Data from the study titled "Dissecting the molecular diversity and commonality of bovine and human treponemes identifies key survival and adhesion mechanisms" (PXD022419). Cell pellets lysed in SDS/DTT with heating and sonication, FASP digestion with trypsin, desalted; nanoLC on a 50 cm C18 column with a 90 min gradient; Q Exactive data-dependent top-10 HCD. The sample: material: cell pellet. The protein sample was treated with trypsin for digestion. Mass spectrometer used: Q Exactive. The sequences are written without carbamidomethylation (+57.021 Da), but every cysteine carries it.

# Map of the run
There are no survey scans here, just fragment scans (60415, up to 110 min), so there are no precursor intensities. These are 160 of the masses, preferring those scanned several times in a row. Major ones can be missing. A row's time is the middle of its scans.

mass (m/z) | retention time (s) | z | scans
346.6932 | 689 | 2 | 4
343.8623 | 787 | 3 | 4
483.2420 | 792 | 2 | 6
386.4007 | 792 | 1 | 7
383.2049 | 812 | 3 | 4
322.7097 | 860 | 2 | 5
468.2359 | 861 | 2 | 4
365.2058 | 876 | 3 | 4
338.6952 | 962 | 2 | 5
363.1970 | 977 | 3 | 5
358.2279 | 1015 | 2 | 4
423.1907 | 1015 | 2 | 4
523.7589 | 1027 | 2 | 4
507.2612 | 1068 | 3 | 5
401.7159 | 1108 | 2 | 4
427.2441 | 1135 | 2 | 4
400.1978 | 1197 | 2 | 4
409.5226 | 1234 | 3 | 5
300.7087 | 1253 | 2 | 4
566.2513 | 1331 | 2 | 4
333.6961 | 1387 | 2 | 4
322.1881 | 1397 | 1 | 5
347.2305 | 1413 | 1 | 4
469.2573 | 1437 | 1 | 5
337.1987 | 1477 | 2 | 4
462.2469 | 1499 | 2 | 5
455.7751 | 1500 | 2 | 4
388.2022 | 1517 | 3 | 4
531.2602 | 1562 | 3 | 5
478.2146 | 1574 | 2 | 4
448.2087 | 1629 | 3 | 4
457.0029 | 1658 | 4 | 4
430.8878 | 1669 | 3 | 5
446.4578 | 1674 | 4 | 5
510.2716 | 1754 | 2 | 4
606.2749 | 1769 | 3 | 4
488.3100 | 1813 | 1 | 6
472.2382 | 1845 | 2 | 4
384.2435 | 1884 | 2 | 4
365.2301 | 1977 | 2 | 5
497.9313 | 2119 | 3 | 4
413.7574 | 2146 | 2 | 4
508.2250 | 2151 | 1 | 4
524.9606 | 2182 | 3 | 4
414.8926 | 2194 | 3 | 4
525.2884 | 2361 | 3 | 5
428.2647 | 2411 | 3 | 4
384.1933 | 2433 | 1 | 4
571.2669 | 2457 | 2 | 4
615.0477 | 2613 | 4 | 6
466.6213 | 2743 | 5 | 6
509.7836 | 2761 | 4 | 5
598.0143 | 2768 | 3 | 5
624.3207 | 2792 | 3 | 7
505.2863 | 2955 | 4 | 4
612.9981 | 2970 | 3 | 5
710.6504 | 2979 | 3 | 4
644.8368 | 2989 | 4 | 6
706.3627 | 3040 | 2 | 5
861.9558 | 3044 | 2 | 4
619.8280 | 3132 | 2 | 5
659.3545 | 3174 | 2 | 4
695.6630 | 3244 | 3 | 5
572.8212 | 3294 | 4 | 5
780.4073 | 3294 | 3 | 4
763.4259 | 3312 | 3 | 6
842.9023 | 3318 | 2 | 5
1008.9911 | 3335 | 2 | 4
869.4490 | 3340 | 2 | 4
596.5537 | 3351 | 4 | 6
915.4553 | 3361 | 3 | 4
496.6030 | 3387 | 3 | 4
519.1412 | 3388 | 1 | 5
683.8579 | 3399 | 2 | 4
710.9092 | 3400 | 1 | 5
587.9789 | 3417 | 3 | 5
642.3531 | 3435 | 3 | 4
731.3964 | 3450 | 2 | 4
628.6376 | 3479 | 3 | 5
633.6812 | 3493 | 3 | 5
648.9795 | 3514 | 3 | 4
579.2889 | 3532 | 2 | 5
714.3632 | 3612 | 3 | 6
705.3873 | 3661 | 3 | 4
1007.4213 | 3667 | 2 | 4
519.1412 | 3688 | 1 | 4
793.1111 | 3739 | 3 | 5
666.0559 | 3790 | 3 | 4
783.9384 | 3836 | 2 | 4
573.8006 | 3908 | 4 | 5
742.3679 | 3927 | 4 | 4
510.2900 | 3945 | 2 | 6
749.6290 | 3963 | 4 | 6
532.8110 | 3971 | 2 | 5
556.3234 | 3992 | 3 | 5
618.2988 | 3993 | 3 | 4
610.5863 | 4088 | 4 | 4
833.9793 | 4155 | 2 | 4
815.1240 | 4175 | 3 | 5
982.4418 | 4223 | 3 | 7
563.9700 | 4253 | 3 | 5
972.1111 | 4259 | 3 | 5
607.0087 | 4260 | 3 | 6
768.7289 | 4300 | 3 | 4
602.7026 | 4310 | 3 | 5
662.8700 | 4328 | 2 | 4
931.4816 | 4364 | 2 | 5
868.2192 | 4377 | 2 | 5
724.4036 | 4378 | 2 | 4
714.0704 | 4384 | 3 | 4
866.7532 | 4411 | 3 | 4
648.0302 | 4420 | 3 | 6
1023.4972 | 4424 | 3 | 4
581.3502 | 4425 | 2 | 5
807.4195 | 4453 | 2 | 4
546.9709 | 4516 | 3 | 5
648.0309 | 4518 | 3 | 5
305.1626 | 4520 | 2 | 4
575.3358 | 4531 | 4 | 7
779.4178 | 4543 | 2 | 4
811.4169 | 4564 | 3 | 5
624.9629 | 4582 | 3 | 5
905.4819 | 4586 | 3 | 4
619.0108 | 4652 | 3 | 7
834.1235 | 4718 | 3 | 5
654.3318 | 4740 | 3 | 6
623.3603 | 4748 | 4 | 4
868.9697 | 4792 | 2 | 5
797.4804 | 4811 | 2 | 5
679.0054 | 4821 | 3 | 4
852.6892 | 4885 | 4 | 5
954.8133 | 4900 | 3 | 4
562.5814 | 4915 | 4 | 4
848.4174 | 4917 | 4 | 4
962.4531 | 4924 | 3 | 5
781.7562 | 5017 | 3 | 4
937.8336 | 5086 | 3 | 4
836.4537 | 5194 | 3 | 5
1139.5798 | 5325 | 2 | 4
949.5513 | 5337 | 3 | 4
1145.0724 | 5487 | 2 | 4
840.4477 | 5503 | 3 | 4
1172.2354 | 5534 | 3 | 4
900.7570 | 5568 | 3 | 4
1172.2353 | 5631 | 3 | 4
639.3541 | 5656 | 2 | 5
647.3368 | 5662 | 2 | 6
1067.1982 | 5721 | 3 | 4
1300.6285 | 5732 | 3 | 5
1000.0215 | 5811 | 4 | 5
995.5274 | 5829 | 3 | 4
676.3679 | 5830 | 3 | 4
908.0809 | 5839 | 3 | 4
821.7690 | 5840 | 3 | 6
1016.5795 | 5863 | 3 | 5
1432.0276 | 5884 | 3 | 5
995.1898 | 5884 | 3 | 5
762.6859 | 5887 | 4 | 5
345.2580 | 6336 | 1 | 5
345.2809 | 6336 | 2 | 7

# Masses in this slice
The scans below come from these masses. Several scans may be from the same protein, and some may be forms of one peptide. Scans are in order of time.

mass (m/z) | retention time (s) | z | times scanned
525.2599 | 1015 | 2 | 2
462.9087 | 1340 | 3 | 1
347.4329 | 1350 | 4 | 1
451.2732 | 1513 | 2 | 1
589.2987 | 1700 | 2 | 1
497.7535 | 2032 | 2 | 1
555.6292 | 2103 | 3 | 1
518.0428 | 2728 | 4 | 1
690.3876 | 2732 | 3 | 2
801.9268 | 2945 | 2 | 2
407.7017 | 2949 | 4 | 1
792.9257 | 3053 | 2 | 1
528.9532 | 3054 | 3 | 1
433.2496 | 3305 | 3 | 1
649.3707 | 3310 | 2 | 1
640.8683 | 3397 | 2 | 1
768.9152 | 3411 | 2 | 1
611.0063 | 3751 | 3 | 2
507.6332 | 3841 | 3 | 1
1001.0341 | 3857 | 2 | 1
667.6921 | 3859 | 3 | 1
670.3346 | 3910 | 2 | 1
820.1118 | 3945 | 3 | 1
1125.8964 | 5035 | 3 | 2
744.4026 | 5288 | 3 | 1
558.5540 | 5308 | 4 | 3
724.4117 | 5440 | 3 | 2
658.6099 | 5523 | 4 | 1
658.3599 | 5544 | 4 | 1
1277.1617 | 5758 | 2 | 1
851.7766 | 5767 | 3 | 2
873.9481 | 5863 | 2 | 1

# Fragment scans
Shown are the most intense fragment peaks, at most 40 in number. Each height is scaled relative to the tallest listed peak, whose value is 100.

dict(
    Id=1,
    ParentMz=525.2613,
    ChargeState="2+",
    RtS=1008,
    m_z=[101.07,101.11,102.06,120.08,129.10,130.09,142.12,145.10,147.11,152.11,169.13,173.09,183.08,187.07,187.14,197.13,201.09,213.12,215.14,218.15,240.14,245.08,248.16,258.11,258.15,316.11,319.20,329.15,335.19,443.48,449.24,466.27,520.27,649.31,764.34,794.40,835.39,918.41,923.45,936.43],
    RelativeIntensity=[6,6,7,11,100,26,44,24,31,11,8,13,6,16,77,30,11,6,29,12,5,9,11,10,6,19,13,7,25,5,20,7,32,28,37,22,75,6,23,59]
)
Fragment annotation: 147.11 (y1 +K), 248.16 (y2 +T), 335.19 (y3 +S), 449.24 (y4 +N), 520.27 (y5 +A), 649.31 (y6 +E), 764.34 (y7 +D), 835.39 (y8 +A), 936.43 (y9 +T), 215.14 (b2 +IT), 129.10 (y1-H2O), 130.09 (y1-NH3), 918.41 (y9-H2O), 197.13 (b2-H2O), 187.14 (a2), 145.10 (internal TA-CO), 173.09 (internal TA), 183.08 (internal EA-H2O), 187.07 (internal AD), 201.09 (internal EA), 245.08 (internal DE), 316.11 (internal ADE), 101.11 (imm K), 102.06 (imm E)
Putative peptide: ITADEANSTK
Estimated confidence: secure
Source protein: 3-hydroxybutyryl-CoA dehydrogenase (hbd, A0A0B7GU11, Treponema phagedenis)

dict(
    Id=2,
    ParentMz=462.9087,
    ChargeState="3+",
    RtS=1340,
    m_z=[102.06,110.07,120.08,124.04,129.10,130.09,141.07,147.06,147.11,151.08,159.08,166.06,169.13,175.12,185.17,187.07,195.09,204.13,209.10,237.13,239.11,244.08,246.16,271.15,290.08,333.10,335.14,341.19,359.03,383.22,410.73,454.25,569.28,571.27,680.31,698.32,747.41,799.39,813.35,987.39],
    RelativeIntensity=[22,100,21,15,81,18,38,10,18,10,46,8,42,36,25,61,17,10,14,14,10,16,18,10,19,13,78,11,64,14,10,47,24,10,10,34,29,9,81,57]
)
Fragment annotation: 175.12 (y1 +R), 799.39 (y7), 239.11 (b2 +TH), 110.07 (imm H)
Putative peptide: THVLHPASMTHR
Estimated confidence: probable
Source protein: Cys/Met metabolism PLP-dependent enzyme (Modular protein) (FUT82_05550, A0A0B7GZS7, Treponema phagedenis)

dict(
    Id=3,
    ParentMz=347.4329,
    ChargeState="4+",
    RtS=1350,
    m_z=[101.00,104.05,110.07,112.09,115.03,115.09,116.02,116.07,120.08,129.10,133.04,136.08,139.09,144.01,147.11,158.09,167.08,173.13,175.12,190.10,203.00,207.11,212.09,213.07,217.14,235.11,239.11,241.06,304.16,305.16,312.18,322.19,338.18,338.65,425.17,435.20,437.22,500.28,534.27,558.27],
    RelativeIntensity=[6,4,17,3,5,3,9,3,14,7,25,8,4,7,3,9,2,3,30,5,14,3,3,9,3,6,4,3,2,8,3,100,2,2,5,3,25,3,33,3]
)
Fragment annotation: 175.12 (y1 +R), 312.18 (y2 +H), 207.11 (y3++ +T), 239.11 (b2 +TH), 338.18 (b3 +V), 158.09 (y1-NH3), 104.05 (imm M), 110.07 (imm H), 112.09 (imm R-NH3)
Putative peptide: THVLHPASMTHR
Estimated confidence: probable
Source protein: Cys/Met metabolism PLP-dependent enzyme (Modular protein) (FUT82_05550, A0A0B7GZS7, Treponema phagedenis)

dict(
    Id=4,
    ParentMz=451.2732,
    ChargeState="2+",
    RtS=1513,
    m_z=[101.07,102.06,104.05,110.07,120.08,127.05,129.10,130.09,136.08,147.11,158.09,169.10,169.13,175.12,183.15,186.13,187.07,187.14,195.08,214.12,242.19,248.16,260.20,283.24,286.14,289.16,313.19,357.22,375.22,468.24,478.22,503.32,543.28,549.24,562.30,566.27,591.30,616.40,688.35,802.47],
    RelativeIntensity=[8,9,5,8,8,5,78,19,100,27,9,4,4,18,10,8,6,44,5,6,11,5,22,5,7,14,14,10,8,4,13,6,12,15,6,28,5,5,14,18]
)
Fragment annotation: 147.11 (y1 +K), 260.20 (y2 +L), 375.22 (y3 +D), 503.32 (y4 +K), 616.40 (y5 +L), 802.47 (y7 +GE), 286.14 (b3 +VGE), 130.09 (y1-NH3), 242.19 (y2-H2O), 357.22 (y3-H2O), 129.10 (a2), 102.06 (imm E)
Putative peptide: VGELKDLK
Estimated confidence: secure
Source protein: 3-hydroxybutyryl-CoA dehydrogenase (hbd, A0A0B7GU11, Treponema phagedenis)

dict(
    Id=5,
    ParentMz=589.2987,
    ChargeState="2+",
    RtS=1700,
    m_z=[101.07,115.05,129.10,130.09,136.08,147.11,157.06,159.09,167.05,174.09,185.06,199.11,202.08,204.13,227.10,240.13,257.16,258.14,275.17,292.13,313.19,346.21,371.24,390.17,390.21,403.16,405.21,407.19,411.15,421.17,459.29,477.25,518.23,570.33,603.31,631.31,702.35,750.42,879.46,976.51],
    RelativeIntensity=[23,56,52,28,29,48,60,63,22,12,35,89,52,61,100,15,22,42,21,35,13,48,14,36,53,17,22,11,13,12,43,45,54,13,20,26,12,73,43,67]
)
Fragment annotation: 147.11 (y1 +K), 275.17 (y2 +Q), 346.21 (y3 +A), 459.29 (y4 +L), 750.42 (y6 +YQ), 879.46 (y7 +E), 976.51 (y8 +P), 202.08 (b2 +SN), 129.10 (y1-H2O), 130.09 (y1-NH3), 257.16 (y2-H2O), 258.14 (y2-NH3), 570.33 (y5-NH3), 185.06 (b2-NH3), 411.15 (b4-NH3), 174.09 (a2), 313.19 (internal QLA), 390.17 (internal PEY), 403.16 (internal EYQ-H2O), 405.21 (internal YQL), 421.17 (internal EYQ), 518.23 (internal PEYQ), 631.31 (internal PEYQL), 702.35 (internal PEYQLA), 101.07 (imm Q), 136.08 (imm Y)
Putative peptide: SNPEYQLAQK
Estimated confidence: secure
Source protein: Cys/Met metabolism PLP-dependent enzyme (Modular protein) (FUT82_05550, A0A0B7GZS7, Treponema phagedenis)

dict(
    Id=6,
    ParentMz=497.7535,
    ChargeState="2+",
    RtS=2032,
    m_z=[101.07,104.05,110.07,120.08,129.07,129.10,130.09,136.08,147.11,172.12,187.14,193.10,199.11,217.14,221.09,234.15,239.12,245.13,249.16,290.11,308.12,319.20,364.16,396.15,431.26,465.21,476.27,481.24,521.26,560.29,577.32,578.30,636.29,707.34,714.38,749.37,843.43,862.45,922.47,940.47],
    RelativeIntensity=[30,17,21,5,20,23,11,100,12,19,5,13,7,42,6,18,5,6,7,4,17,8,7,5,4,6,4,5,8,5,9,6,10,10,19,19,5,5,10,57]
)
Fragment annotation: no ion series assigned
Putative peptide: not identified
Seems to contain ions of: GASGYLPEHTLESK, charge 3, m/z 496.92; its peaks: 129.07 (b2), 147.11 (y1), 234.15 (y2), 476.27 (y4), 577.32 (y5), 714.38 (y6), 843.43 (y7), 940.47 (y8)

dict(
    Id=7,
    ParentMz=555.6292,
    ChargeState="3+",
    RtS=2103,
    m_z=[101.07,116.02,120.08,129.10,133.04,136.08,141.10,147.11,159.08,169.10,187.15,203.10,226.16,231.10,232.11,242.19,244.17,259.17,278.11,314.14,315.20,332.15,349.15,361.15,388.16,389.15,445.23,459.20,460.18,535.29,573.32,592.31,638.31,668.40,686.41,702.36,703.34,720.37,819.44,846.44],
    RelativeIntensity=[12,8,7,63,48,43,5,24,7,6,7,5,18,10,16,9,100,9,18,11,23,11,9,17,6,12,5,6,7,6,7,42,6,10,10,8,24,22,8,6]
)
Fragment annotation: 147.11 (y1 +K), 244.17 (y2 +P), 315.20 (y3 +A), 535.29 (y5 +GY), 592.31 (y6 +G), 720.37 (y7 +Q), 819.44 (y8 +V), 242.19 (b2 +LK), 573.32 (b5 +TET), 686.41 (b6 +L), 846.44 (b7 +C), 129.10 (y1-H2O), 226.16 (y2-H2O), 703.34 (y7-NH3), 668.40 (b6-H2O), 702.36 (b13-H2O++), 141.10 (internal AP-CO), 169.10 (internal AP), 203.10 (internal TE-CO), 231.10 (internal TE), 278.11 (internal GGY), 314.14 (internal TET-H2O), 332.15 (internal TET), 349.15 (internal GGYA), 388.16 (internal CVQ), 445.23 (internal TETL), 101.07 (imm Q), 133.04 (imm C(cam)), 136.08 (imm Y)
Putative peptide: LKTETLCVQGGYAPK
Estimated confidence: secure
Source protein: Cys/Met metabolism PLP-dependent enzyme (Modular protein) (FUT82_05550, A0A0B7GZS7, Treponema phagedenis)

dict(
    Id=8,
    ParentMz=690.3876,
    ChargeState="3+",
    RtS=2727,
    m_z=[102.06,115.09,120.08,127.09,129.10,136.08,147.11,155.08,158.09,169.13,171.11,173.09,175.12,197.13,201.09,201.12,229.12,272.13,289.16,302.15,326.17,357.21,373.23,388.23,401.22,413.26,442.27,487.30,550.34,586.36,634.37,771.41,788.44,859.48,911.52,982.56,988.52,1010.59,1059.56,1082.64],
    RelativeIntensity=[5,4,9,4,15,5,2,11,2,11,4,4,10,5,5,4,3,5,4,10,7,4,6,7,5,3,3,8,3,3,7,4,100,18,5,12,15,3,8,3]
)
Fragment annotation: 175.12 (y1 +R), 289.16 (y2 +N), 388.23 (y3 +V), 487.30 (y4 +V), 634.37 (y5 +F), 788.44 (y7 +PG), 859.48 (y8 +A), 988.52 (y9 +E), 1059.56 (y10 +A), 357.21 (b3 +KLD), 586.36 (b5 +KT), 911.52 (b8 +PVE), 1010.59 (b9 +V), 158.09 (y1-NH3), 272.13 (y2-NH3), 771.41 (y7-NH3), 127.09 (internal PG-CO), 155.08 (internal PG), 169.13 (internal PV-CO), 171.11 (internal VA), 173.09 (internal AE-CO), 197.13 (internal PV), 201.09 (internal AE), 201.12 (internal LD-CO), 229.12 (internal LD), 302.15 (internal PGF), 326.17 (internal PVE), 401.22 (internal PGFV), 102.06 (imm E), 120.08 (imm F)
Putative peptide: KLDKTPVEVAEAPGFVVNR
Estimated confidence: secure
Source protein: 3-hydroxybutyryl-CoA dehydrogenase (hbd, A0A0B7GU11, Treponema phagedenis)

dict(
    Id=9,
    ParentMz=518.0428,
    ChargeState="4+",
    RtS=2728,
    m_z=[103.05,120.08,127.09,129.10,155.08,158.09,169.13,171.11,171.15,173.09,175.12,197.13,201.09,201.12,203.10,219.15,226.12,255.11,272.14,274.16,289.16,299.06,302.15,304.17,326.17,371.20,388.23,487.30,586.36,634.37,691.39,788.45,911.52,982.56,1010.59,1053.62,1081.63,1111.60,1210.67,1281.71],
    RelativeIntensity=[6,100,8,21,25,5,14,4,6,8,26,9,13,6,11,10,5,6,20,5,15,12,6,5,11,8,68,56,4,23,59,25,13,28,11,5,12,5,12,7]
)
The same neutral mass as scan 8, at another charge and at about the same time. Recurring here: that scan's b8, b9, y1, y2, y3, y4, y5 and y7.
Fragment annotation: 175.12 (y1 +R), 289.16 (y2 +N), 388.23 (y3 +V), 487.30 (y4 +V), 634.37 (y5 +F), 691.39 (y6 +G), 788.45 (y7 +P), 586.36 (b5), 911.52 (b8 +PVE), 1010.59 (b9 +V), 1081.63 (b10 +A), 1210.67 (b11 +E), 1281.71 (b12 +A), 158.09 (y1-NH3), 272.14 (y2-NH3), 371.20 (y3-NH3), 127.09 (internal PG-CO), 155.08 (internal PG), 169.13 (internal PV-CO), 171.11 (internal VA), 173.09 (internal AE-CO), 197.13 (internal PV), 201.09 (internal AE), 226.12 (internal APG), 302.15 (internal PGF), 304.17 (internal GFV), 326.17 (internal PVE), 120.08 (imm F)
Putative peptide: KLDKTPVEVAEAPGFVVNR
Estimated confidence: secure
Source protein: 3-hydroxybutyryl-CoA dehydrogenase (hbd, A0A0B7GU11, Treponema phagedenis)

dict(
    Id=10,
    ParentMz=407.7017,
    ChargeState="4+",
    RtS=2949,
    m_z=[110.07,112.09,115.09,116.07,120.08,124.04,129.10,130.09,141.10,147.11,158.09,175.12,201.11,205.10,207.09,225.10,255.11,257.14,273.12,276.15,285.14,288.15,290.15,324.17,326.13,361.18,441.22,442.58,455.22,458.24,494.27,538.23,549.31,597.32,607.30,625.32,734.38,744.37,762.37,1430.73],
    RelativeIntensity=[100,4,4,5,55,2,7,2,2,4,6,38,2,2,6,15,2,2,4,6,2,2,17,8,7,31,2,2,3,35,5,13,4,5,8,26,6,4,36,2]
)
Fragment annotation: 175.12 (y1 +R), 290.15 (y2 +D), 361.18 (y3 +A), 458.24 (y4 +P), 225.10 (b2 +HS), 324.17 (b3 +V), 494.27 (b5 +IG), 625.32 (b6 +M), 762.37 (b7 +H), 455.22 (b8++ +F), 158.09 (y1-NH3), 273.12 (y2-NH3), 207.09 (b2-H2O), 607.30 (b6-H2O), 744.37 (b7-H2O), 597.32 (a6), 734.38 (a7), 257.14 (internal HF-CO), 285.14 (internal HF), 326.13 (internal GMH), 110.07 (imm H), 112.09 (imm R-NH3), 120.08 (imm F)
Putative peptide: HSVIGMHFFNPADR
Estimated confidence: secure
Source protein: 3-hydroxybutyryl-CoA dehydrogenase (hbd, A0A0B7GU11, Treponema phagedenis)

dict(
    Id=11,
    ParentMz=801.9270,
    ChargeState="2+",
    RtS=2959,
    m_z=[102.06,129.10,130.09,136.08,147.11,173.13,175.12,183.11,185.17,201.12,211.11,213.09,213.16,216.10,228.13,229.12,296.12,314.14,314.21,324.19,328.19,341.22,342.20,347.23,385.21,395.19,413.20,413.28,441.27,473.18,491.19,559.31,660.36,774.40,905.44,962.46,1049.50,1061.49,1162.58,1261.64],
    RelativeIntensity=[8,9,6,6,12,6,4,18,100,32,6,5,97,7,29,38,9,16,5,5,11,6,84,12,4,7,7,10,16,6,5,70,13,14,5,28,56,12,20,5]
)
Fragment annotation: 147.11 (y1 +K), 347.23 (y3 +TV), 559.31 (y5 +PD), 660.36 (y6 +T), 774.40 (y7 +N), 905.44 (y8 +M), 962.46 (y9 +G), 1049.50 (y10 +S), 1162.58 (y11 +I), 1261.64 (y12 +V), 213.16 (b2 +LV), 342.20 (b3 +E), 441.27 (b4 +V), 129.10 (y1-H2O), 130.09 (y1-NH3), 324.19 (b3-H2O), 185.17 (a2), 314.21 (a3), 413.28 (a4), 173.13 (internal IS-CO), 183.11 (internal IS-H2O), 201.12 (internal IS), 211.11 (internal VE-H2O), 213.09 (internal PD), 216.10 (internal NT), 229.12 (internal VE), 296.12 (internal TPD-H2O), 314.14 (internal TPD), 328.19 (internal VEV), 413.20 (internal PDTV), 102.06 (imm E)
Putative peptide: LVEVISGMNTPDTVK
Estimated confidence: secure
Source protein: 3-hydroxybutyryl-CoA dehydrogenase (hbd, A0A0B7GU11, Treponema phagedenis)

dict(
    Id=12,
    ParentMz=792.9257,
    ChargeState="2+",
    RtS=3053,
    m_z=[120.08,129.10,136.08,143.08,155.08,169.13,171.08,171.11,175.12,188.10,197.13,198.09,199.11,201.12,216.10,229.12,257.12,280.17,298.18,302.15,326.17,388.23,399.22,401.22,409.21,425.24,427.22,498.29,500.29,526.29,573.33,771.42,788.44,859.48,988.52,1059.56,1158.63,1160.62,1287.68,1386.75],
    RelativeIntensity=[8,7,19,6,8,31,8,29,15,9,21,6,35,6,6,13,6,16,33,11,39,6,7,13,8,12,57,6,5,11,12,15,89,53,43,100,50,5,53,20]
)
Compared with scan 8, this peptide measures about 484.30 Da lighter. Recurring here: scan 8's y1, y3, y7, y8, y9 and y10. Moved by the same mass: that scan's b8 to 427.22 (b4 here), b9 to 526.29 (b5 here).
Fragment annotation: 175.12 (y1 +R), 388.23 (y3 +VN), 788.44 (y7), 859.48 (y8 +A), 988.52 (y9 +E), 1059.56 (y10 +A), 1158.63 (y11 +V), 1287.68 (y12 +E), 1386.75 (y13 +V), 199.11 (b2 +TP), 298.18 (b3 +V), 427.22 (b4 +E), 526.29 (b5 +V), 771.42 (y7-NH3), 280.17 (b3-H2O), 409.21 (b4-H2O), 171.11 (a2), 399.22 (a4), 498.29 (a5), 155.08 (internal PG), 169.13 (internal PV-CO), 197.13 (internal PV), 201.12 (internal VE-CO), 229.12 (internal VE), 302.15 (internal PGF), 326.17 (internal PVE), 401.22 (internal PGFV), 425.24 (internal PVEV), 500.29 (internal PGFVV), 120.08 (imm F)
Putative peptide: TPVEVAEAPGFVVNR
Estimated confidence: secure
Source protein: 3-hydroxybutyryl-CoA dehydrogenase (hbd, A0A0B7GU11, Treponema phagedenis)

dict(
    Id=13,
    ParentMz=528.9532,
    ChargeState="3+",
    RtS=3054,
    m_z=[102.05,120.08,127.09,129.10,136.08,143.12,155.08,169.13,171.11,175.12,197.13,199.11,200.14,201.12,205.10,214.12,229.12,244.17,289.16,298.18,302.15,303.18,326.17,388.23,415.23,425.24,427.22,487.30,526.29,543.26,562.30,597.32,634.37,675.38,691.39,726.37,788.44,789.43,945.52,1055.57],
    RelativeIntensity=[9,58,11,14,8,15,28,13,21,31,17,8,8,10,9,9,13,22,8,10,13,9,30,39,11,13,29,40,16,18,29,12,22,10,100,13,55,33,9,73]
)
Same neutral mass as scan 12, at another charge and at about the same time. Shared peaks include that scan's b2, b3, b4, b5, y1, y3 and y7.
Fragment annotation: 175.12 (y1 +R), 289.16 (y2 +N), 388.23 (y3 +V), 487.30 (y4 +V), 634.37 (y5 +F), 691.39 (y6 +G), 788.44 (y7 +P), 199.11 (b2 +TP), 298.18 (b3 +V), 427.22 (b4 +E), 526.29 (b5 +V), 597.32 (b6 +A), 726.37 (b7 +E), 171.11 (a2), 127.09 (internal PG-CO), 155.08 (internal PG), 169.13 (internal PV-CO), 197.13 (internal PV), 201.12 (internal VE-CO), 205.10 (internal GF), 214.12 (internal VN), 229.12 (internal VE), 302.15 (internal PGF), 326.17 (internal PVE), 425.24 (internal PVEV), 102.05 (imm E), 120.08 (imm F)
Putative peptide: TPVEVAEAPGFVVNR
Estimated confidence: secure
Source protein: 3-hydroxybutyryl-CoA dehydrogenase (hbd, A0A0B7GU11, Treponema phagedenis)
Likely also present: LGVNIFGNPK, charge 2, m/z 529.81; its peaks: 244.17 (y2), 415.23 (y4), 562.30 (y5), 675.38 (y6), 945.52 (y9)

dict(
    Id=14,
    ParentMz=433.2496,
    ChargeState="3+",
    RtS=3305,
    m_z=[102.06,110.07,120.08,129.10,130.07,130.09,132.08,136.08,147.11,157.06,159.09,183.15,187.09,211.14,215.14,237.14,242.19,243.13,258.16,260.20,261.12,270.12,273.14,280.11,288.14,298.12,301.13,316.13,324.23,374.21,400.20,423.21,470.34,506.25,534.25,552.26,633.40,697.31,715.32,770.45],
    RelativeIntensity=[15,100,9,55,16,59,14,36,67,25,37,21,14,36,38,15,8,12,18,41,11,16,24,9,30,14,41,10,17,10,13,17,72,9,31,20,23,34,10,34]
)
Fragment annotation: 147.11 (y1 +K), 260.20 (y2 +L), 470.34 (y4 +PL), 633.40 (y5 +Y), 770.45 (y6 +H), 243.13 (b2 +IE), 129.10 (y1-H2O), 130.09 (y1-NH3), 242.19 (y2-H2O), 215.14 (a2), 183.15 (internal PL-CO), 211.14 (internal PL), 237.14 (internal VH), 261.12 (internal YP), 273.14 (internal HY-CO), 288.14 (internal EW-CO), 298.12 (internal EW-H2O), 301.13 (internal HY), 316.13 (internal EW), 324.23 (internal PLL), 374.21 (internal YPL), 400.20 (internal VHY), 423.21 (internal WVH), 552.26 (internal EWVH), 102.06 (imm E), 110.07 (imm H), 136.08 (imm Y), 159.09 (imm W)
Putative peptide: IEWVHYPLLK
Estimated confidence: secure
Source protein: Cys/Met metabolism PLP-dependent enzyme (Modular protein) (FUT82_05550, A0A0B7GZS7, Treponema phagedenis)

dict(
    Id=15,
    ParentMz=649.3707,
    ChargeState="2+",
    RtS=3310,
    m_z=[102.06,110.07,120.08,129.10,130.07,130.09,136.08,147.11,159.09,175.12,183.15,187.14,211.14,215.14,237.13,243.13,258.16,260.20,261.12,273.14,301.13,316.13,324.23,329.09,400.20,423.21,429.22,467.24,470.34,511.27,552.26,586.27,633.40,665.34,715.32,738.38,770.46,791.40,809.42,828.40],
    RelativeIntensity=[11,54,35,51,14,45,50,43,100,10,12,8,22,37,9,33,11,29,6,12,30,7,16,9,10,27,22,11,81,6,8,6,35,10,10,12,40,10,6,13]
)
The same neutral mass as scan 14, at another charge and at about the same time. The peaks in common include that scan's b2, y1, y2, y4, y5 and y6.
Fragment annotation: 147.11 (y1 +K), 260.20 (y2 +L), 470.34 (y4 +PL), 633.40 (y5 +Y), 770.46 (y6 +H), 243.13 (b2 +IE), 429.22 (b3 +W), 665.34 (b5 +VH), 828.40 (b6 +Y), 129.10 (y1-H2O), 130.09 (y1-NH3), 215.14 (a2), 183.15 (internal PL-CO), 211.14 (internal PL), 237.13 (internal VH), 261.12 (internal YP), 273.14 (internal HY-CO), 301.13 (internal HY), 316.13 (internal EW), 324.23 (internal PLL), 400.20 (internal VHY), 423.21 (internal WVH), 511.27 (internal HYPL), 552.26 (internal EWVH), 586.27 (internal WVHY), 102.06 (imm E), 110.07 (imm H), 136.08 (imm Y), 159.09 (imm W)
Putative peptide: IEWVHYPLLK
Estimated confidence: secure
Source protein: Cys/Met metabolism PLP-dependent enzyme (Modular protein) (FUT82_05550, A0A0B7GZS7, Treponema phagedenis)

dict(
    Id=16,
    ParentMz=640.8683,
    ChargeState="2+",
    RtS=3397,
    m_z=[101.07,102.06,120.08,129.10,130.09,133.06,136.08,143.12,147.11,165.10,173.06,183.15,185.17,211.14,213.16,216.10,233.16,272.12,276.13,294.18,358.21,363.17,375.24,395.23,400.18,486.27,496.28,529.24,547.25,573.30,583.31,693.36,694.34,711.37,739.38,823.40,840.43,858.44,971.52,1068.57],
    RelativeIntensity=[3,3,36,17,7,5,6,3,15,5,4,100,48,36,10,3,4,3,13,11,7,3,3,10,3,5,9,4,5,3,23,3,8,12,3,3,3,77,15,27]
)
Fragment annotation: 147.11 (y1 +K), 294.18 (y2 +F), 395.23 (y3 +T), 496.28 (y4 +T), 583.31 (y5 +S), 711.37 (y6 +Q), 858.44 (y7 +F), 971.52 (y8 +I), 1068.57 (y9 +P), 213.16 (b2 +IV), 129.10 (y1-H2O), 130.09 (y1-NH3), 693.36 (y6-H2O), 694.34 (y6-NH3), 840.43 (y7-H2O), 185.17 (a2), 183.15 (internal PI-CO), 211.14 (internal PI), 216.10 (internal QS), 276.13 (internal FQ), 358.21 (internal PIF), 363.17 (internal FQS), 486.27 (internal PIFQ), 573.30 (internal PIFQS), 101.07 (imm Q), 120.08 (imm F)
Putative peptide: IVPIFQSTTFK
Estimated confidence: secure
Source protein: Cys/Met metabolism PLP-dependent enzyme (Modular protein) (FUT82_05550, A0A0B7GZS7, Treponema phagedenis)

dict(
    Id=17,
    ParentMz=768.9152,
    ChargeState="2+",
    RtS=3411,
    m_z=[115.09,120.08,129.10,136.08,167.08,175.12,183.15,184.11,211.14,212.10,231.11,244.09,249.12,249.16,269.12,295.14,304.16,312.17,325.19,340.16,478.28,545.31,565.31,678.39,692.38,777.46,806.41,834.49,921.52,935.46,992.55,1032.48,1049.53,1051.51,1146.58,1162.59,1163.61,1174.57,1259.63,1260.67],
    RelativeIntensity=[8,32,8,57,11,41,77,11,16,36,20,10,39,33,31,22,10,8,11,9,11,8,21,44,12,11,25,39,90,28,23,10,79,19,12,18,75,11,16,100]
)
Fragment annotation: 175.12 (y1 +R), 478.28 (y4 +FGV), 565.31 (y5 +S), 678.39 (y6 +I), 777.46 (y7 +V), 834.49 (y8 +G), 921.52 (y9 +S), 992.55 (y10 +A), 1163.61 (y12 +NG), 1260.67 (y13 +P), 1146.58 (y12-NH3), 249.16 (a2), 183.15 (internal LP-CO), 184.11 (internal PN-CO), 211.14 (internal LP), 212.10 (internal PN), 269.12 (internal PNG), 325.19 (internal LPN), 340.16 (internal PNGA), 120.08 (imm F), 136.08 (imm Y)
Putative peptide: YLPNGASGVISFGVR
Estimated confidence: secure
Source protein: Cys/Met metabolism PLP-dependent enzyme (Modular protein) (FUT82_05550, A0A0B7GZS7, Treponema phagedenis)
Likely also present: EFPINENFQIER, charge 2, m/z 768.38; its peaks: 304.16 (y2), 545.31 (y4), 692.38 (y5), 806.41 (y6), 935.46 (y7), 1162.59 (y9), 1259.63 (y10)

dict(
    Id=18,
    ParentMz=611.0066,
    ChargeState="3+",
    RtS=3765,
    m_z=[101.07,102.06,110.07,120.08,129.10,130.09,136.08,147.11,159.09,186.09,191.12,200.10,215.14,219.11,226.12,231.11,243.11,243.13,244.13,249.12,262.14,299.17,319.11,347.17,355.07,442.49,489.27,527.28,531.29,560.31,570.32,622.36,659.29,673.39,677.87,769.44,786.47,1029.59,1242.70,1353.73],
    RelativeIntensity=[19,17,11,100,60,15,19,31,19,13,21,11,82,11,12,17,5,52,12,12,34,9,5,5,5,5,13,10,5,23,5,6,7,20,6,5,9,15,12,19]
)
Fragment annotation: 147.11 (y1 +K), 262.14 (y2 +D), 489.27 (y4 +NL), 560.31 (y5 +A), 673.39 (y6 +I), 786.47 (y7 +I), 1029.59 (y9 +DK), 1242.70 (y12 +GGV), 243.13 (b2 +IE), 129.10 (y1-H2O), 130.09 (y1-NH3), 244.13 (y2-H2O), 1353.73 (y13-NH3), 215.14 (a2), 186.09 (internal QG), 191.12 (internal FA-CO), 200.10 (internal AQ), 219.11 (internal FA), 243.11 (internal QGG), 299.17 (internal IAN), 347.17 (internal FAQ), 101.07 (imm Q), 102.06 (imm E), 120.08 (imm F)
Putative peptide: IEFAQGGVDKIIANLDK
Estimated confidence: secure
Source protein: 3-hydroxybutyryl-CoA dehydrogenase (hbd, A0A0B7GU11, Treponema phagedenis)

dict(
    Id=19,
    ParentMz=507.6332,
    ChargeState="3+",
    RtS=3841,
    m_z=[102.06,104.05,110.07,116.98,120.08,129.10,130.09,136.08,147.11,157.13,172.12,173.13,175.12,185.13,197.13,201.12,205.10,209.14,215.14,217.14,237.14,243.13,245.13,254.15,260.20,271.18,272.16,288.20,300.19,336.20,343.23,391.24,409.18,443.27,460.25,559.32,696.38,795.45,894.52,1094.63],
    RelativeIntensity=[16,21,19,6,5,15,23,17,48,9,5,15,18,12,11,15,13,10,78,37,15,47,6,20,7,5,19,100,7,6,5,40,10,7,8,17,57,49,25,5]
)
Fragment annotation: 175.12 (y1 +R), 288.20 (y2 +L), 460.25 (y4 +GD), 559.32 (y5 +V), 696.38 (y6 +H), 795.45 (y7 +V), 894.52 (y8 +V), 1094.63 (y10 +SL), 243.13 (b2 +LE), 271.18 (y2-NH3), 215.14 (a2), 157.13 (internal LA-CO), 173.13 (internal SL-CO), 185.13 (internal LA), 201.12 (internal SL), 209.14 (internal VH-CO), 237.14 (internal VH), 254.15 (internal LAS-H2O), 272.16 (internal LAS), 300.19 (internal SLV), 336.20 (internal VVH), 409.18 (internal HVGD), 102.06 (imm E), 110.07 (imm H)
Putative peptide: LELASLVVHVGDLR
Estimated confidence: secure
Source protein: Cys/Met metabolism PLP-dependent enzyme (Modular protein) (FUT82_05550, A0A0B7GZS7, Treponema phagedenis)

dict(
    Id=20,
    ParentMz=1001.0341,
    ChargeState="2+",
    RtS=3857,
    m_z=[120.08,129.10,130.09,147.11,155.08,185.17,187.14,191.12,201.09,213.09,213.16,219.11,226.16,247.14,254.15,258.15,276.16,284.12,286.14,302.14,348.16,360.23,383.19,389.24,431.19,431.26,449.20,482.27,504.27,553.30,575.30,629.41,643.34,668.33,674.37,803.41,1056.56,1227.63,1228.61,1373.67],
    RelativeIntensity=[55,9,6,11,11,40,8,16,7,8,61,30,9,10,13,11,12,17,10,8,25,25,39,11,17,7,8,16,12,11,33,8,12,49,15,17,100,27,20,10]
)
Fragment annotation: 147.11 (y1 +K), 276.16 (y2 +E), 389.24 (y3 +I), 504.27 (y4 +D), 575.30 (y5 +A), 674.37 (y6 +V), 803.41 (y7 +E), 1056.56 (y10 +PGV), 1227.63 (y12 +GN), 213.16 (b2 +LV), 360.23 (b3 +F), 431.26 (b4 +A), 129.10 (y1-H2O), 130.09 (y1-NH3), 258.15 (y2-H2O), 643.34 (b6-H2O), 185.17 (a2), 155.08 (internal PG), 191.12 (internal FA-CO), 201.09 (internal AE), 219.11 (internal FA), 247.14 (internal VF), 254.15 (internal PGV), 284.12 (internal AET-H2O), 286.14 (internal GVE), 302.14 (internal AET), 348.16 (internal FAE), 383.19 (internal PGVE), 449.20 (internal FAET), 553.30 (internal PGVEVA), 120.08 (imm F)
Putative peptide: LVFAETIGNPGVEVADIEK
Estimated confidence: secure
Source protein: Cys/Met metabolism PLP-dependent enzyme (Modular protein) (FUT82_05550, A0A0B7GZS7, Treponema phagedenis)

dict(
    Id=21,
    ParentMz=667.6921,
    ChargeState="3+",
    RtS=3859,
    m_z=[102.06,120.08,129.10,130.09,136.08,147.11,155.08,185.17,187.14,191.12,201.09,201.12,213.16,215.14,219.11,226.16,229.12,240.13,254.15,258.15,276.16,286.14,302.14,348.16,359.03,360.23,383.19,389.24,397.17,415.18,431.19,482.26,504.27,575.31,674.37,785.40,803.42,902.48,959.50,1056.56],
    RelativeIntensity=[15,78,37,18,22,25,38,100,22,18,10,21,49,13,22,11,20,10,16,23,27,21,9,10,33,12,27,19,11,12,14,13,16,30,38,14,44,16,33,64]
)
The same neutral mass as scan 20, in a different charge state and at about the same time. The peaks in common include that scan's y1, y2, y3, y4, y5, y6, y7 and y10.
Fragment annotation: 147.11 (y1 +K), 276.16 (y2 +E), 389.24 (y3 +I), 504.27 (y4 +D), 575.31 (y5 +A), 674.37 (y6 +V), 803.42 (y7 +E), 902.48 (y8 +V), 959.50 (y9 +G), 1056.56 (y10 +P), 213.16 (b2 +LV), 360.23 (b3 +F), 129.10 (y1-H2O), 130.09 (y1-NH3), 258.15 (y2-H2O), 785.40 (y7-H2O), 185.17 (a2), 155.08 (internal PG), 187.14 (internal TI-CO), 191.12 (internal FA-CO), 201.09 (internal AE), 201.12 (internal VE-CO), 215.14 (internal TI), 219.11 (internal FA), 229.12 (internal VE), 254.15 (internal PGV), 286.14 (internal GVE), 302.14 (internal AET), 348.16 (internal FAE), 383.19 (internal PGVE), 415.18 (internal EVAD), 482.26 (internal PGVEV), 102.06 (imm E), 120.08 (imm F)
Putative peptide: LVFAETIGNPGVEVADIEK
Estimated confidence: secure
Source protein: Cys/Met metabolism PLP-dependent enzyme (Modular protein) (FUT82_05550, A0A0B7GZS7, Treponema phagedenis)

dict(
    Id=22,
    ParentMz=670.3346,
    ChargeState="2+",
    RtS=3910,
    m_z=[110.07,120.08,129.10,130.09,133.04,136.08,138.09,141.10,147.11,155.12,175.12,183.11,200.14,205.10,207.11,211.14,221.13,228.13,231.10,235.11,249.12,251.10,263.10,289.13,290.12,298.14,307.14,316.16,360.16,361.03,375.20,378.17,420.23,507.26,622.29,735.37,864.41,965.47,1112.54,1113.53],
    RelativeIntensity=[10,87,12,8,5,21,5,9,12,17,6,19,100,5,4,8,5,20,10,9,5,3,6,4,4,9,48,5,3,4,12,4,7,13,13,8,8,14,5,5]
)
Fragment annotation: 147.11 (y1 +K), 307.14 (y2 +C), 420.23 (y3 +I), 507.26 (y4 +S), 622.29 (y5 +D), 735.37 (y6 +L), 864.41 (y7 +E), 965.47 (y8 +T), 1112.54 (y9 +F), 228.13 (b2 +NL), 375.20 (b3 +F), 129.10 (y1-H2O), 130.09 (y1-NH3), 289.13 (y2-H2O), 290.12 (y2-NH3), 200.14 (a2), 221.13 (internal FT-CO), 231.10 (internal TE), 249.12 (internal FT), 360.16 (internal FTE-H2O), 378.17 (internal FTE), 120.08 (imm F), 133.04 (imm C(cam))
Putative peptide: NLFTELDSICK
Estimated confidence: secure
Source protein: 3-hydroxybutyryl-CoA dehydrogenase (hbd, A0A0B7GU11, Treponema phagedenis)

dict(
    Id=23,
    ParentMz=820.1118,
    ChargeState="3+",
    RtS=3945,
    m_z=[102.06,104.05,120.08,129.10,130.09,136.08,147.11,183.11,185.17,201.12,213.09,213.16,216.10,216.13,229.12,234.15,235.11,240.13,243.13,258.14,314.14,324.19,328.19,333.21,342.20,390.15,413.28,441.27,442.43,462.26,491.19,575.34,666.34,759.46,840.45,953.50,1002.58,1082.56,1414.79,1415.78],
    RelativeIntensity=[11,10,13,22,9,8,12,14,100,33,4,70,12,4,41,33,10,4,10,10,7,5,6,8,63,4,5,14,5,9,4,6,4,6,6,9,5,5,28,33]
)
Relative to scan 11, the neutral mass is about 855.47 Da heavier. The peaks in common include that scan's b2, b3, b4 and y1. Moved by the same mass: scan 11's y5 to 1414.79 (y13 here).
Fragment annotation: 147.11 (y1 +K), 234.15 (y2 +S), 333.21 (y3 +V), 462.26 (y4 +E), 575.34 (y5 +I), 759.46 (y7 +AI), 1002.58 (y9 +KD), 1414.79 (y13), 213.16 (b2 +LV), 342.20 (b3 +E), 441.27 (b4 +V), 129.10 (y1-H2O), 130.09 (y1-NH3), 216.13 (y2-H2O), 324.19 (b3-H2O), 185.17 (a2), 413.28 (a4), 183.11 (internal IS-H2O), 201.12 (internal IS), 213.09 (internal PD), 216.10 (internal NT), 229.12 (internal VE), 240.13 (internal ISG-H2O), 243.13 (internal IE), 258.14 (internal ISG), 314.14 (internal TPD), 328.19 (internal VEV), 390.15 (internal SGMN), 102.06 (imm E), 104.05 (imm M)
Putative peptide: LVEVISGMNTPDTVKDAIIEVSK
Estimated confidence: secure
Source protein: 3-hydroxybutyryl-CoA dehydrogenase (hbd, A0A0B7GU11, Treponema phagedenis)

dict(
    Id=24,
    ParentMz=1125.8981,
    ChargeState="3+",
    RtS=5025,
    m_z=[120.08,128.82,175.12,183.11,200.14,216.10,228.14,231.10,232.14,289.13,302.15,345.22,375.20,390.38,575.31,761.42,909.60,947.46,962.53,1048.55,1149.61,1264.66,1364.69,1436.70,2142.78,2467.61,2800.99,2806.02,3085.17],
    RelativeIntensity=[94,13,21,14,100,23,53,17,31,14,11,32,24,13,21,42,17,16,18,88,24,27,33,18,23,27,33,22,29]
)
Fragment annotation: 175.12 (y1 +R), 232.14 (y2 +G), 345.22 (y3 +I), 575.31 (y5 +TE), 761.42 (y7 +SV), 1048.55 (y10 +SSL), 1149.61 (y11 +T), 1364.69 (y13 +TN), 228.14 (b2 +NL), 375.20 (b3 +F), 200.14 (a2), 216.10 (internal TN), 231.10 (internal TE), 120.08 (imm F)
Putative peptide: NLFTELDSICKEETIFATNTSSLSVTEIGR
Estimated confidence: probable
Source protein: 3-hydroxybutyryl-CoA dehydrogenase (hbd, A0A0B7GU11, Treponema phagedenis)

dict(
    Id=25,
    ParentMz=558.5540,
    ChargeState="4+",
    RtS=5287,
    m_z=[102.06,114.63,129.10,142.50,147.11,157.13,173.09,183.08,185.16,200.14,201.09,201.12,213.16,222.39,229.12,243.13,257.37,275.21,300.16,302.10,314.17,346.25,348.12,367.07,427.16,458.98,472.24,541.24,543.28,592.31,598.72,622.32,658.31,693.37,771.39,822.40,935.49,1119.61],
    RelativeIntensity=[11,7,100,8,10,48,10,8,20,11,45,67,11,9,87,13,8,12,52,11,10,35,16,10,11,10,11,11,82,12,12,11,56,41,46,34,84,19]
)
Fragment annotation: 147.11 (y1 +K), 275.21 (y2 +K), 346.25 (y3 +A), 592.31 (y5 +MD), 693.37 (y6 +T), 822.40 (y7 +E), 935.49 (y8 +L), 1119.61 (y10 +AI), 229.12 (b2 +DL), 472.24 (b4 +KD), 543.28 (b5 +A), 658.31 (b6 +D), 771.39 (b7 +I), 129.10 (y1-H2O), 201.12 (a2), 173.09 (internal EA-CO), 183.08 (internal EA-H2O), 185.16 (internal IV-CO), 200.14 (internal AK), 201.09 (internal EA), 213.16 (internal IV), 243.13 (internal LE), 300.16 (internal ADI), 314.17 (internal EAI), 348.12 (internal TMD), 102.06 (imm E)
Putative peptide: DLKDADIIVEAILETMDAKK
Estimated confidence: secure
Source protein: 3-hydroxybutyryl-CoA dehydrogenase (hbd, A0A0B7GU11, Treponema phagedenis)

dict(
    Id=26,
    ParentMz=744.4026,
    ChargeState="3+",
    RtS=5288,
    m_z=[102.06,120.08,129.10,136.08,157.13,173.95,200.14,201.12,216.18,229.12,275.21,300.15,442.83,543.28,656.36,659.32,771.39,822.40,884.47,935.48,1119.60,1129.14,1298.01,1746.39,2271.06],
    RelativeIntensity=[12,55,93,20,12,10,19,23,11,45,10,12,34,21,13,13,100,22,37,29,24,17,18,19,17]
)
Same neutral mass as scan 25, in a different charge state and at about the same time. Recurring here: that scan's b2, b5, b7, y2, y7, y8 and y10.
Fragment annotation: 275.21 (y2 +KK), 822.40 (y7), 935.48 (y8 +L), 1119.60 (y10 +AI), 229.12 (b2 +DL), 543.28 (b5 +KDA), 771.39 (b7 +DI), 884.47 (b8 +I), 129.10 (y1-H2O), 201.12 (a2), 200.14 (internal AK), 300.15 (internal ADI), 102.06 (imm E)
Putative peptide: DLKDADIIVEAILETMDAKK
Estimated confidence: probable
Source protein: 3-hydroxybutyryl-CoA dehydrogenase (hbd, A0A0B7GU11, Treponema phagedenis)

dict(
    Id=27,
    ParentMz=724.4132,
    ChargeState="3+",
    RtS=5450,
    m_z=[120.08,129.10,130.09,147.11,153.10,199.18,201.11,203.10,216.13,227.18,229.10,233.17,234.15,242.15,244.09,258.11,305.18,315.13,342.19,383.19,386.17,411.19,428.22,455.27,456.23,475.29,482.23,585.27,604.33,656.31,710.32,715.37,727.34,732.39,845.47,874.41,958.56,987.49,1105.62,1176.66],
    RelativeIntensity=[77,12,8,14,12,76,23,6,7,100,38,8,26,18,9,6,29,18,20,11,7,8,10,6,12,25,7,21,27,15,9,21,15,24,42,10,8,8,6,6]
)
Fragment annotation: 147.11 (y1 +K), 234.15 (y2 +S), 305.18 (y3 +A), 475.29 (y5 +GI), 604.33 (y6 +E), 732.39 (y7 +Q), 845.47 (y8 +L), 958.56 (y9 +I), 1105.62 (y10 +F), 1176.66 (y11 +A), 227.18 (b2 +IL), 129.10 (y1-H2O), 130.09 (y1-NH3), 216.13 (y2-H2O), 715.37 (y7-NH3), 199.18 (a2), 201.11 (internal PM-CO), 229.10 (internal PM), 242.15 (internal LQ), 244.09 (internal NE), 258.11 (internal QE), 315.13 (internal NEA), 342.19 (internal IPM), 386.17 (internal NEAA), 428.22 (internal INEA), 455.27 (internal LIPM), 456.23 (internal PMIN), 585.27 (internal PMINE), 656.31 (internal PMINEA), 120.08 (imm F)
Putative peptide: ILIPMINEAAFILQEGIASK
Estimated confidence: secure
Source protein: 3-hydroxybutyryl-CoA dehydrogenase (hbd, A0A0B7GU11, Treponema phagedenis)

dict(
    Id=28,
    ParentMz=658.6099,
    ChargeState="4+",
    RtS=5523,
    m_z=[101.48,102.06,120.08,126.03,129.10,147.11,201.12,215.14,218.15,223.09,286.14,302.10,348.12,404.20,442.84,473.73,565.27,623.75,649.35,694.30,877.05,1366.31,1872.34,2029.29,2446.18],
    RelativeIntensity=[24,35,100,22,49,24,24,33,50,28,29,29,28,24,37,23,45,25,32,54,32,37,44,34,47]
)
Fragment annotation: 147.11 (y1 +K), 218.15 (y2 +A), 565.27 (y5 +TMD), 694.30 (y6 +E), 404.20 (y7++ +L), 286.14 (b3 +VGE), 649.35 (b12++), 201.12 (y2-NH3), 129.10 (a2), 302.10 (internal DAD), 348.12 (internal TMD), 102.06 (imm E)
Putative peptide: VGELKDLKDADIIVEAILETMDAK selected as M+2
Estimated confidence: probable
Source protein: 3-hydroxybutyryl-CoA dehydrogenase (hbd, A0A0B7GU11, Treponema phagedenis)

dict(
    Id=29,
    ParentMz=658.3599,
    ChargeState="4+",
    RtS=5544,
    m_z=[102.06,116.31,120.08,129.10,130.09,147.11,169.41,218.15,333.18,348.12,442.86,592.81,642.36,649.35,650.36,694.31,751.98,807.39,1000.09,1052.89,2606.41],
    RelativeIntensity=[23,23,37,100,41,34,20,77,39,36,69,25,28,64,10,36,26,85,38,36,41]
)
Fragment annotation: 147.11 (y1 +K), 218.15 (y2 +A), 333.18 (y3 +D), 694.31 (y6 +ETM), 807.39 (y7 +L), 642.36 (b6), 592.81 (b11++), 649.35 (b12++ +I), 130.09 (y1-NH3), 129.10 (a2), 348.12 (internal TMD), 102.06 (imm E)
Putative peptide: VGELKDLKDADIIVEAILETMDAK selected as M+1
Estimated confidence: probable
Source protein: 3-hydroxybutyryl-CoA dehydrogenase (hbd, A0A0B7GU11, Treponema phagedenis)

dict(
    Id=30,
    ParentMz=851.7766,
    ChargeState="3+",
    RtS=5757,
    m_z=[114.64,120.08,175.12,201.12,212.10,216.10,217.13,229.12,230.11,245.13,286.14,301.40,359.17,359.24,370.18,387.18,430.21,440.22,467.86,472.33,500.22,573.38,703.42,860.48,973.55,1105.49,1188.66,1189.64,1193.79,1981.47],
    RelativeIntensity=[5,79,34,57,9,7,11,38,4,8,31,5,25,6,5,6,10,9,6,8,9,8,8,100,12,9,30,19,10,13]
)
Fragment annotation: 175.12 (y1 +R), 359.24 (y3 +AL), 472.33 (y4 +L), 573.38 (y5 +T), 860.48 (y8 +GTE), 973.55 (y9 +L), 1188.66 (y11 +TN), 229.12 (b2 +DL), 286.14 (b3 +G), 1105.49 (b11), 440.22 (b5-H2O), 201.12 (a2), 212.10 (internal GAT-H2O), 216.10 (internal TN), 217.13 (internal PF-CO), 230.11 (internal GAT), 245.13 (internal PF), 359.17 (internal PFN), 430.21 (internal PFNA), 120.08 (imm F)
Putative peptide: DLGATMSPFNAFLTNLGTETLALR
Estimated confidence: probable
Source protein: Cys/Met metabolism PLP-dependent enzyme (Modular protein) (FUT82_05550, A0A0B7GZS7, Treponema phagedenis)

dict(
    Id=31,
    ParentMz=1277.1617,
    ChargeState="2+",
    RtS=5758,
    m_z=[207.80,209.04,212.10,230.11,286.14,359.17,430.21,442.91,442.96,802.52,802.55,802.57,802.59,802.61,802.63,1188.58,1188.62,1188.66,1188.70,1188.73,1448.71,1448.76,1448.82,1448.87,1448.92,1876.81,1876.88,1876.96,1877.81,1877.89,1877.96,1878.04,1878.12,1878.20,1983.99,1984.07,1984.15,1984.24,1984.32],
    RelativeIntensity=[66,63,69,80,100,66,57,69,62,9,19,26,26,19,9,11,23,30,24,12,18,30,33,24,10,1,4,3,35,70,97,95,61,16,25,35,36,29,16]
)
Fragment annotation: 1188.66 (y11), 1448.82 (y13 +FL), 1878.04 (y17), 286.14 (b3 +DLG), 1448.71 (b14-H2O)
Putative peptide: DLGATMSPFNAFLTNLGTETLALR
Estimated confidence: uncertain
Source protein: Cys/Met metabolism PLP-dependent enzyme (Modular protein) (FUT82_05550, A0A0B7GZS7, Treponema phagedenis), if the peptide is right

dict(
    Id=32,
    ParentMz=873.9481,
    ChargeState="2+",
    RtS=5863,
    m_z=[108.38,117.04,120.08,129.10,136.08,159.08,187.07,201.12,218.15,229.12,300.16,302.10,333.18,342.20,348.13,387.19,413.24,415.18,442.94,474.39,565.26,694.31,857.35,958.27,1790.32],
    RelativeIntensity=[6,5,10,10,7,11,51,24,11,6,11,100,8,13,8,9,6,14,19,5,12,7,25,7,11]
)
Fragment annotation: 218.15 (y2 +AK), 333.18 (y3 +D), 565.26 (y5 +TM), 694.31 (y6 +E), 187.07 (b2 +DA), 302.10 (b3 +D), 415.18 (b4 +I), 129.10 (y1-H2O), 201.12 (y2-NH3), 159.08 (a2), 387.19 (a4), 229.12 (internal DI), 300.16 (internal ADI), 342.20 (internal DII), 413.24 (internal ADII)
Putative peptide: DADIIVEAILETMDAK
Estimated confidence: probable
Source protein: 3-hydroxybutyryl-CoA dehydrogenase (hbd, A0A0B7GU11, Treponema phagedenis)

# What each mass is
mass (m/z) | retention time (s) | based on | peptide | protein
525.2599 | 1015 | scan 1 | ITADEANSTK | hbd
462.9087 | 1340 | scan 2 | THVLHPASMTHR | Cys/Met metabolism PLP-dependent enzyme (Modular protein) (A0A0B7GZS7)
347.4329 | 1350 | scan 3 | THVLHPASMTHR | Cys/Met metabolism PLP-dependent enzyme (Modular protein) (A0A0B7GZS7)
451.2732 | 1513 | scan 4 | VGELKDLK | hbd
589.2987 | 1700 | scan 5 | SNPEYQLAQK | Cys/Met metabolism PLP-dependent enzyme (Modular protein) (A0A0B7GZS7)
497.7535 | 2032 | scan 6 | unassigned | -
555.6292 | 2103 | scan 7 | LKTETLCVQGGYAPK | Cys/Met metabolism PLP-dependent enzyme (Modular protein) (A0A0B7GZS7)
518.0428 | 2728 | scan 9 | KLDKTPVEVAEAPGFVVNR | hbd
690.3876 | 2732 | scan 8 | KLDKTPVEVAEAPGFVVNR | hbd
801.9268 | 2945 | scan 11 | LVEVISGMNTPDTVK | hbd
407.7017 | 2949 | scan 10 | HSVIGMHFFNPADR | hbd
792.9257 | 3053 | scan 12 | TPVEVAEAPGFVVNR | hbd
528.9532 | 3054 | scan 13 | TPVEVAEAPGFVVNR | hbd
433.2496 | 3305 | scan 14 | IEWVHYPLLK | Cys/Met metabolism PLP-dependent enzyme (Modular protein) (A0A0B7GZS7)
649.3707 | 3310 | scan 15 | IEWVHYPLLK | Cys/Met metabolism PLP-dependent enzyme (Modular protein) (A0A0B7GZS7)
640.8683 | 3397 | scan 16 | IVPIFQSTTFK | Cys/Met metabolism PLP-dependent enzyme (Modular protein) (A0A0B7GZS7)
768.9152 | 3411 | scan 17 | YLPNGASGVISFGVR | Cys/Met metabolism PLP-dependent enzyme (Modular protein) (A0A0B7GZS7)
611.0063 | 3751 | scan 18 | IEFAQGGVDKIIANLDK | hbd
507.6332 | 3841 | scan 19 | LELASLVVHVGDLR | Cys/Met metabolism PLP-dependent enzyme (Modular protein) (A0A0B7GZS7)
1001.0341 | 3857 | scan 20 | LVFAETIGNPGVEVADIEK | Cys/Met metabolism PLP-dependent enzyme (Modular protein) (A0A0B7GZS7)
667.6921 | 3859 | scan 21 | LVFAETIGNPGVEVADIEK | Cys/Met metabolism PLP-dependent enzyme (Modular protein) (A0A0B7GZS7)
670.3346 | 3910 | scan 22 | NLFTELDSICK | hbd
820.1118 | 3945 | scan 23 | LVEVISGMNTPDTVKDAIIEVSK | hbd
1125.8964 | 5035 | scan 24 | NLFTELDSICKEETIFATNTSSLSVTEIGR | hbd
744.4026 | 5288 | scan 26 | DLKDADIIVEAILETMDAKK | hbd
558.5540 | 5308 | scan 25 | DLKDADIIVEAILETMDAKK | hbd
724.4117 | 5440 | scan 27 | ILIPMINEAAFILQEGIASK | hbd
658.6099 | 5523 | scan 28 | VGELKDLKDADIIVEAILETMDAK selected as M+2 | hbd
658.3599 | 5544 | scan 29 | VGELKDLKDADIIVEAILETMDAK selected as M+1 | hbd
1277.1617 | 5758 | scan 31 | DLGATMSPFNAFLTNLGTETLALR (uncertain) | Cys/Met metabolism PLP-dependent enzyme (Modular protein) (A0A0B7GZS7), if the peptide is right
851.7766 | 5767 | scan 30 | DLGATMSPFNAFLTNLGTETLALR | Cys/Met metabolism PLP-dependent enzyme (Modular protein) (A0A0B7GZS7)
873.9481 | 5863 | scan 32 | DADIIVEAILETMDAK | hbd

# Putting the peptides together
- Scans 1, 4, 8, 9, 10, 11, 12, 13, 18, 22, 23, 24, 25, 26, 27, 28, 29 and 32: 14 peptides of 3-hydroxybutyryl-CoA dehydrogenase (hbd, A0A0B7GU11, Treponema phagedenis). These scans cover residues 34-50, 57-66, 71-125, 129-142 and 145-206 of its 279 residues.
- Scans 2, 3, 5, 7, 14, 15, 16, 17, 19, 20, 21 and 30: 9 peptides of Cys/Met metabolism PLP-dependent enzyme (Modular protein) (FUT82_05550, A0A0B7GZS7, Treponema phagedenis). These scans cover residues 7-21, 27-37, 151-169, 270-293, 314-348 and 361-386 of its 429 residues. Scan 31 may belong here too.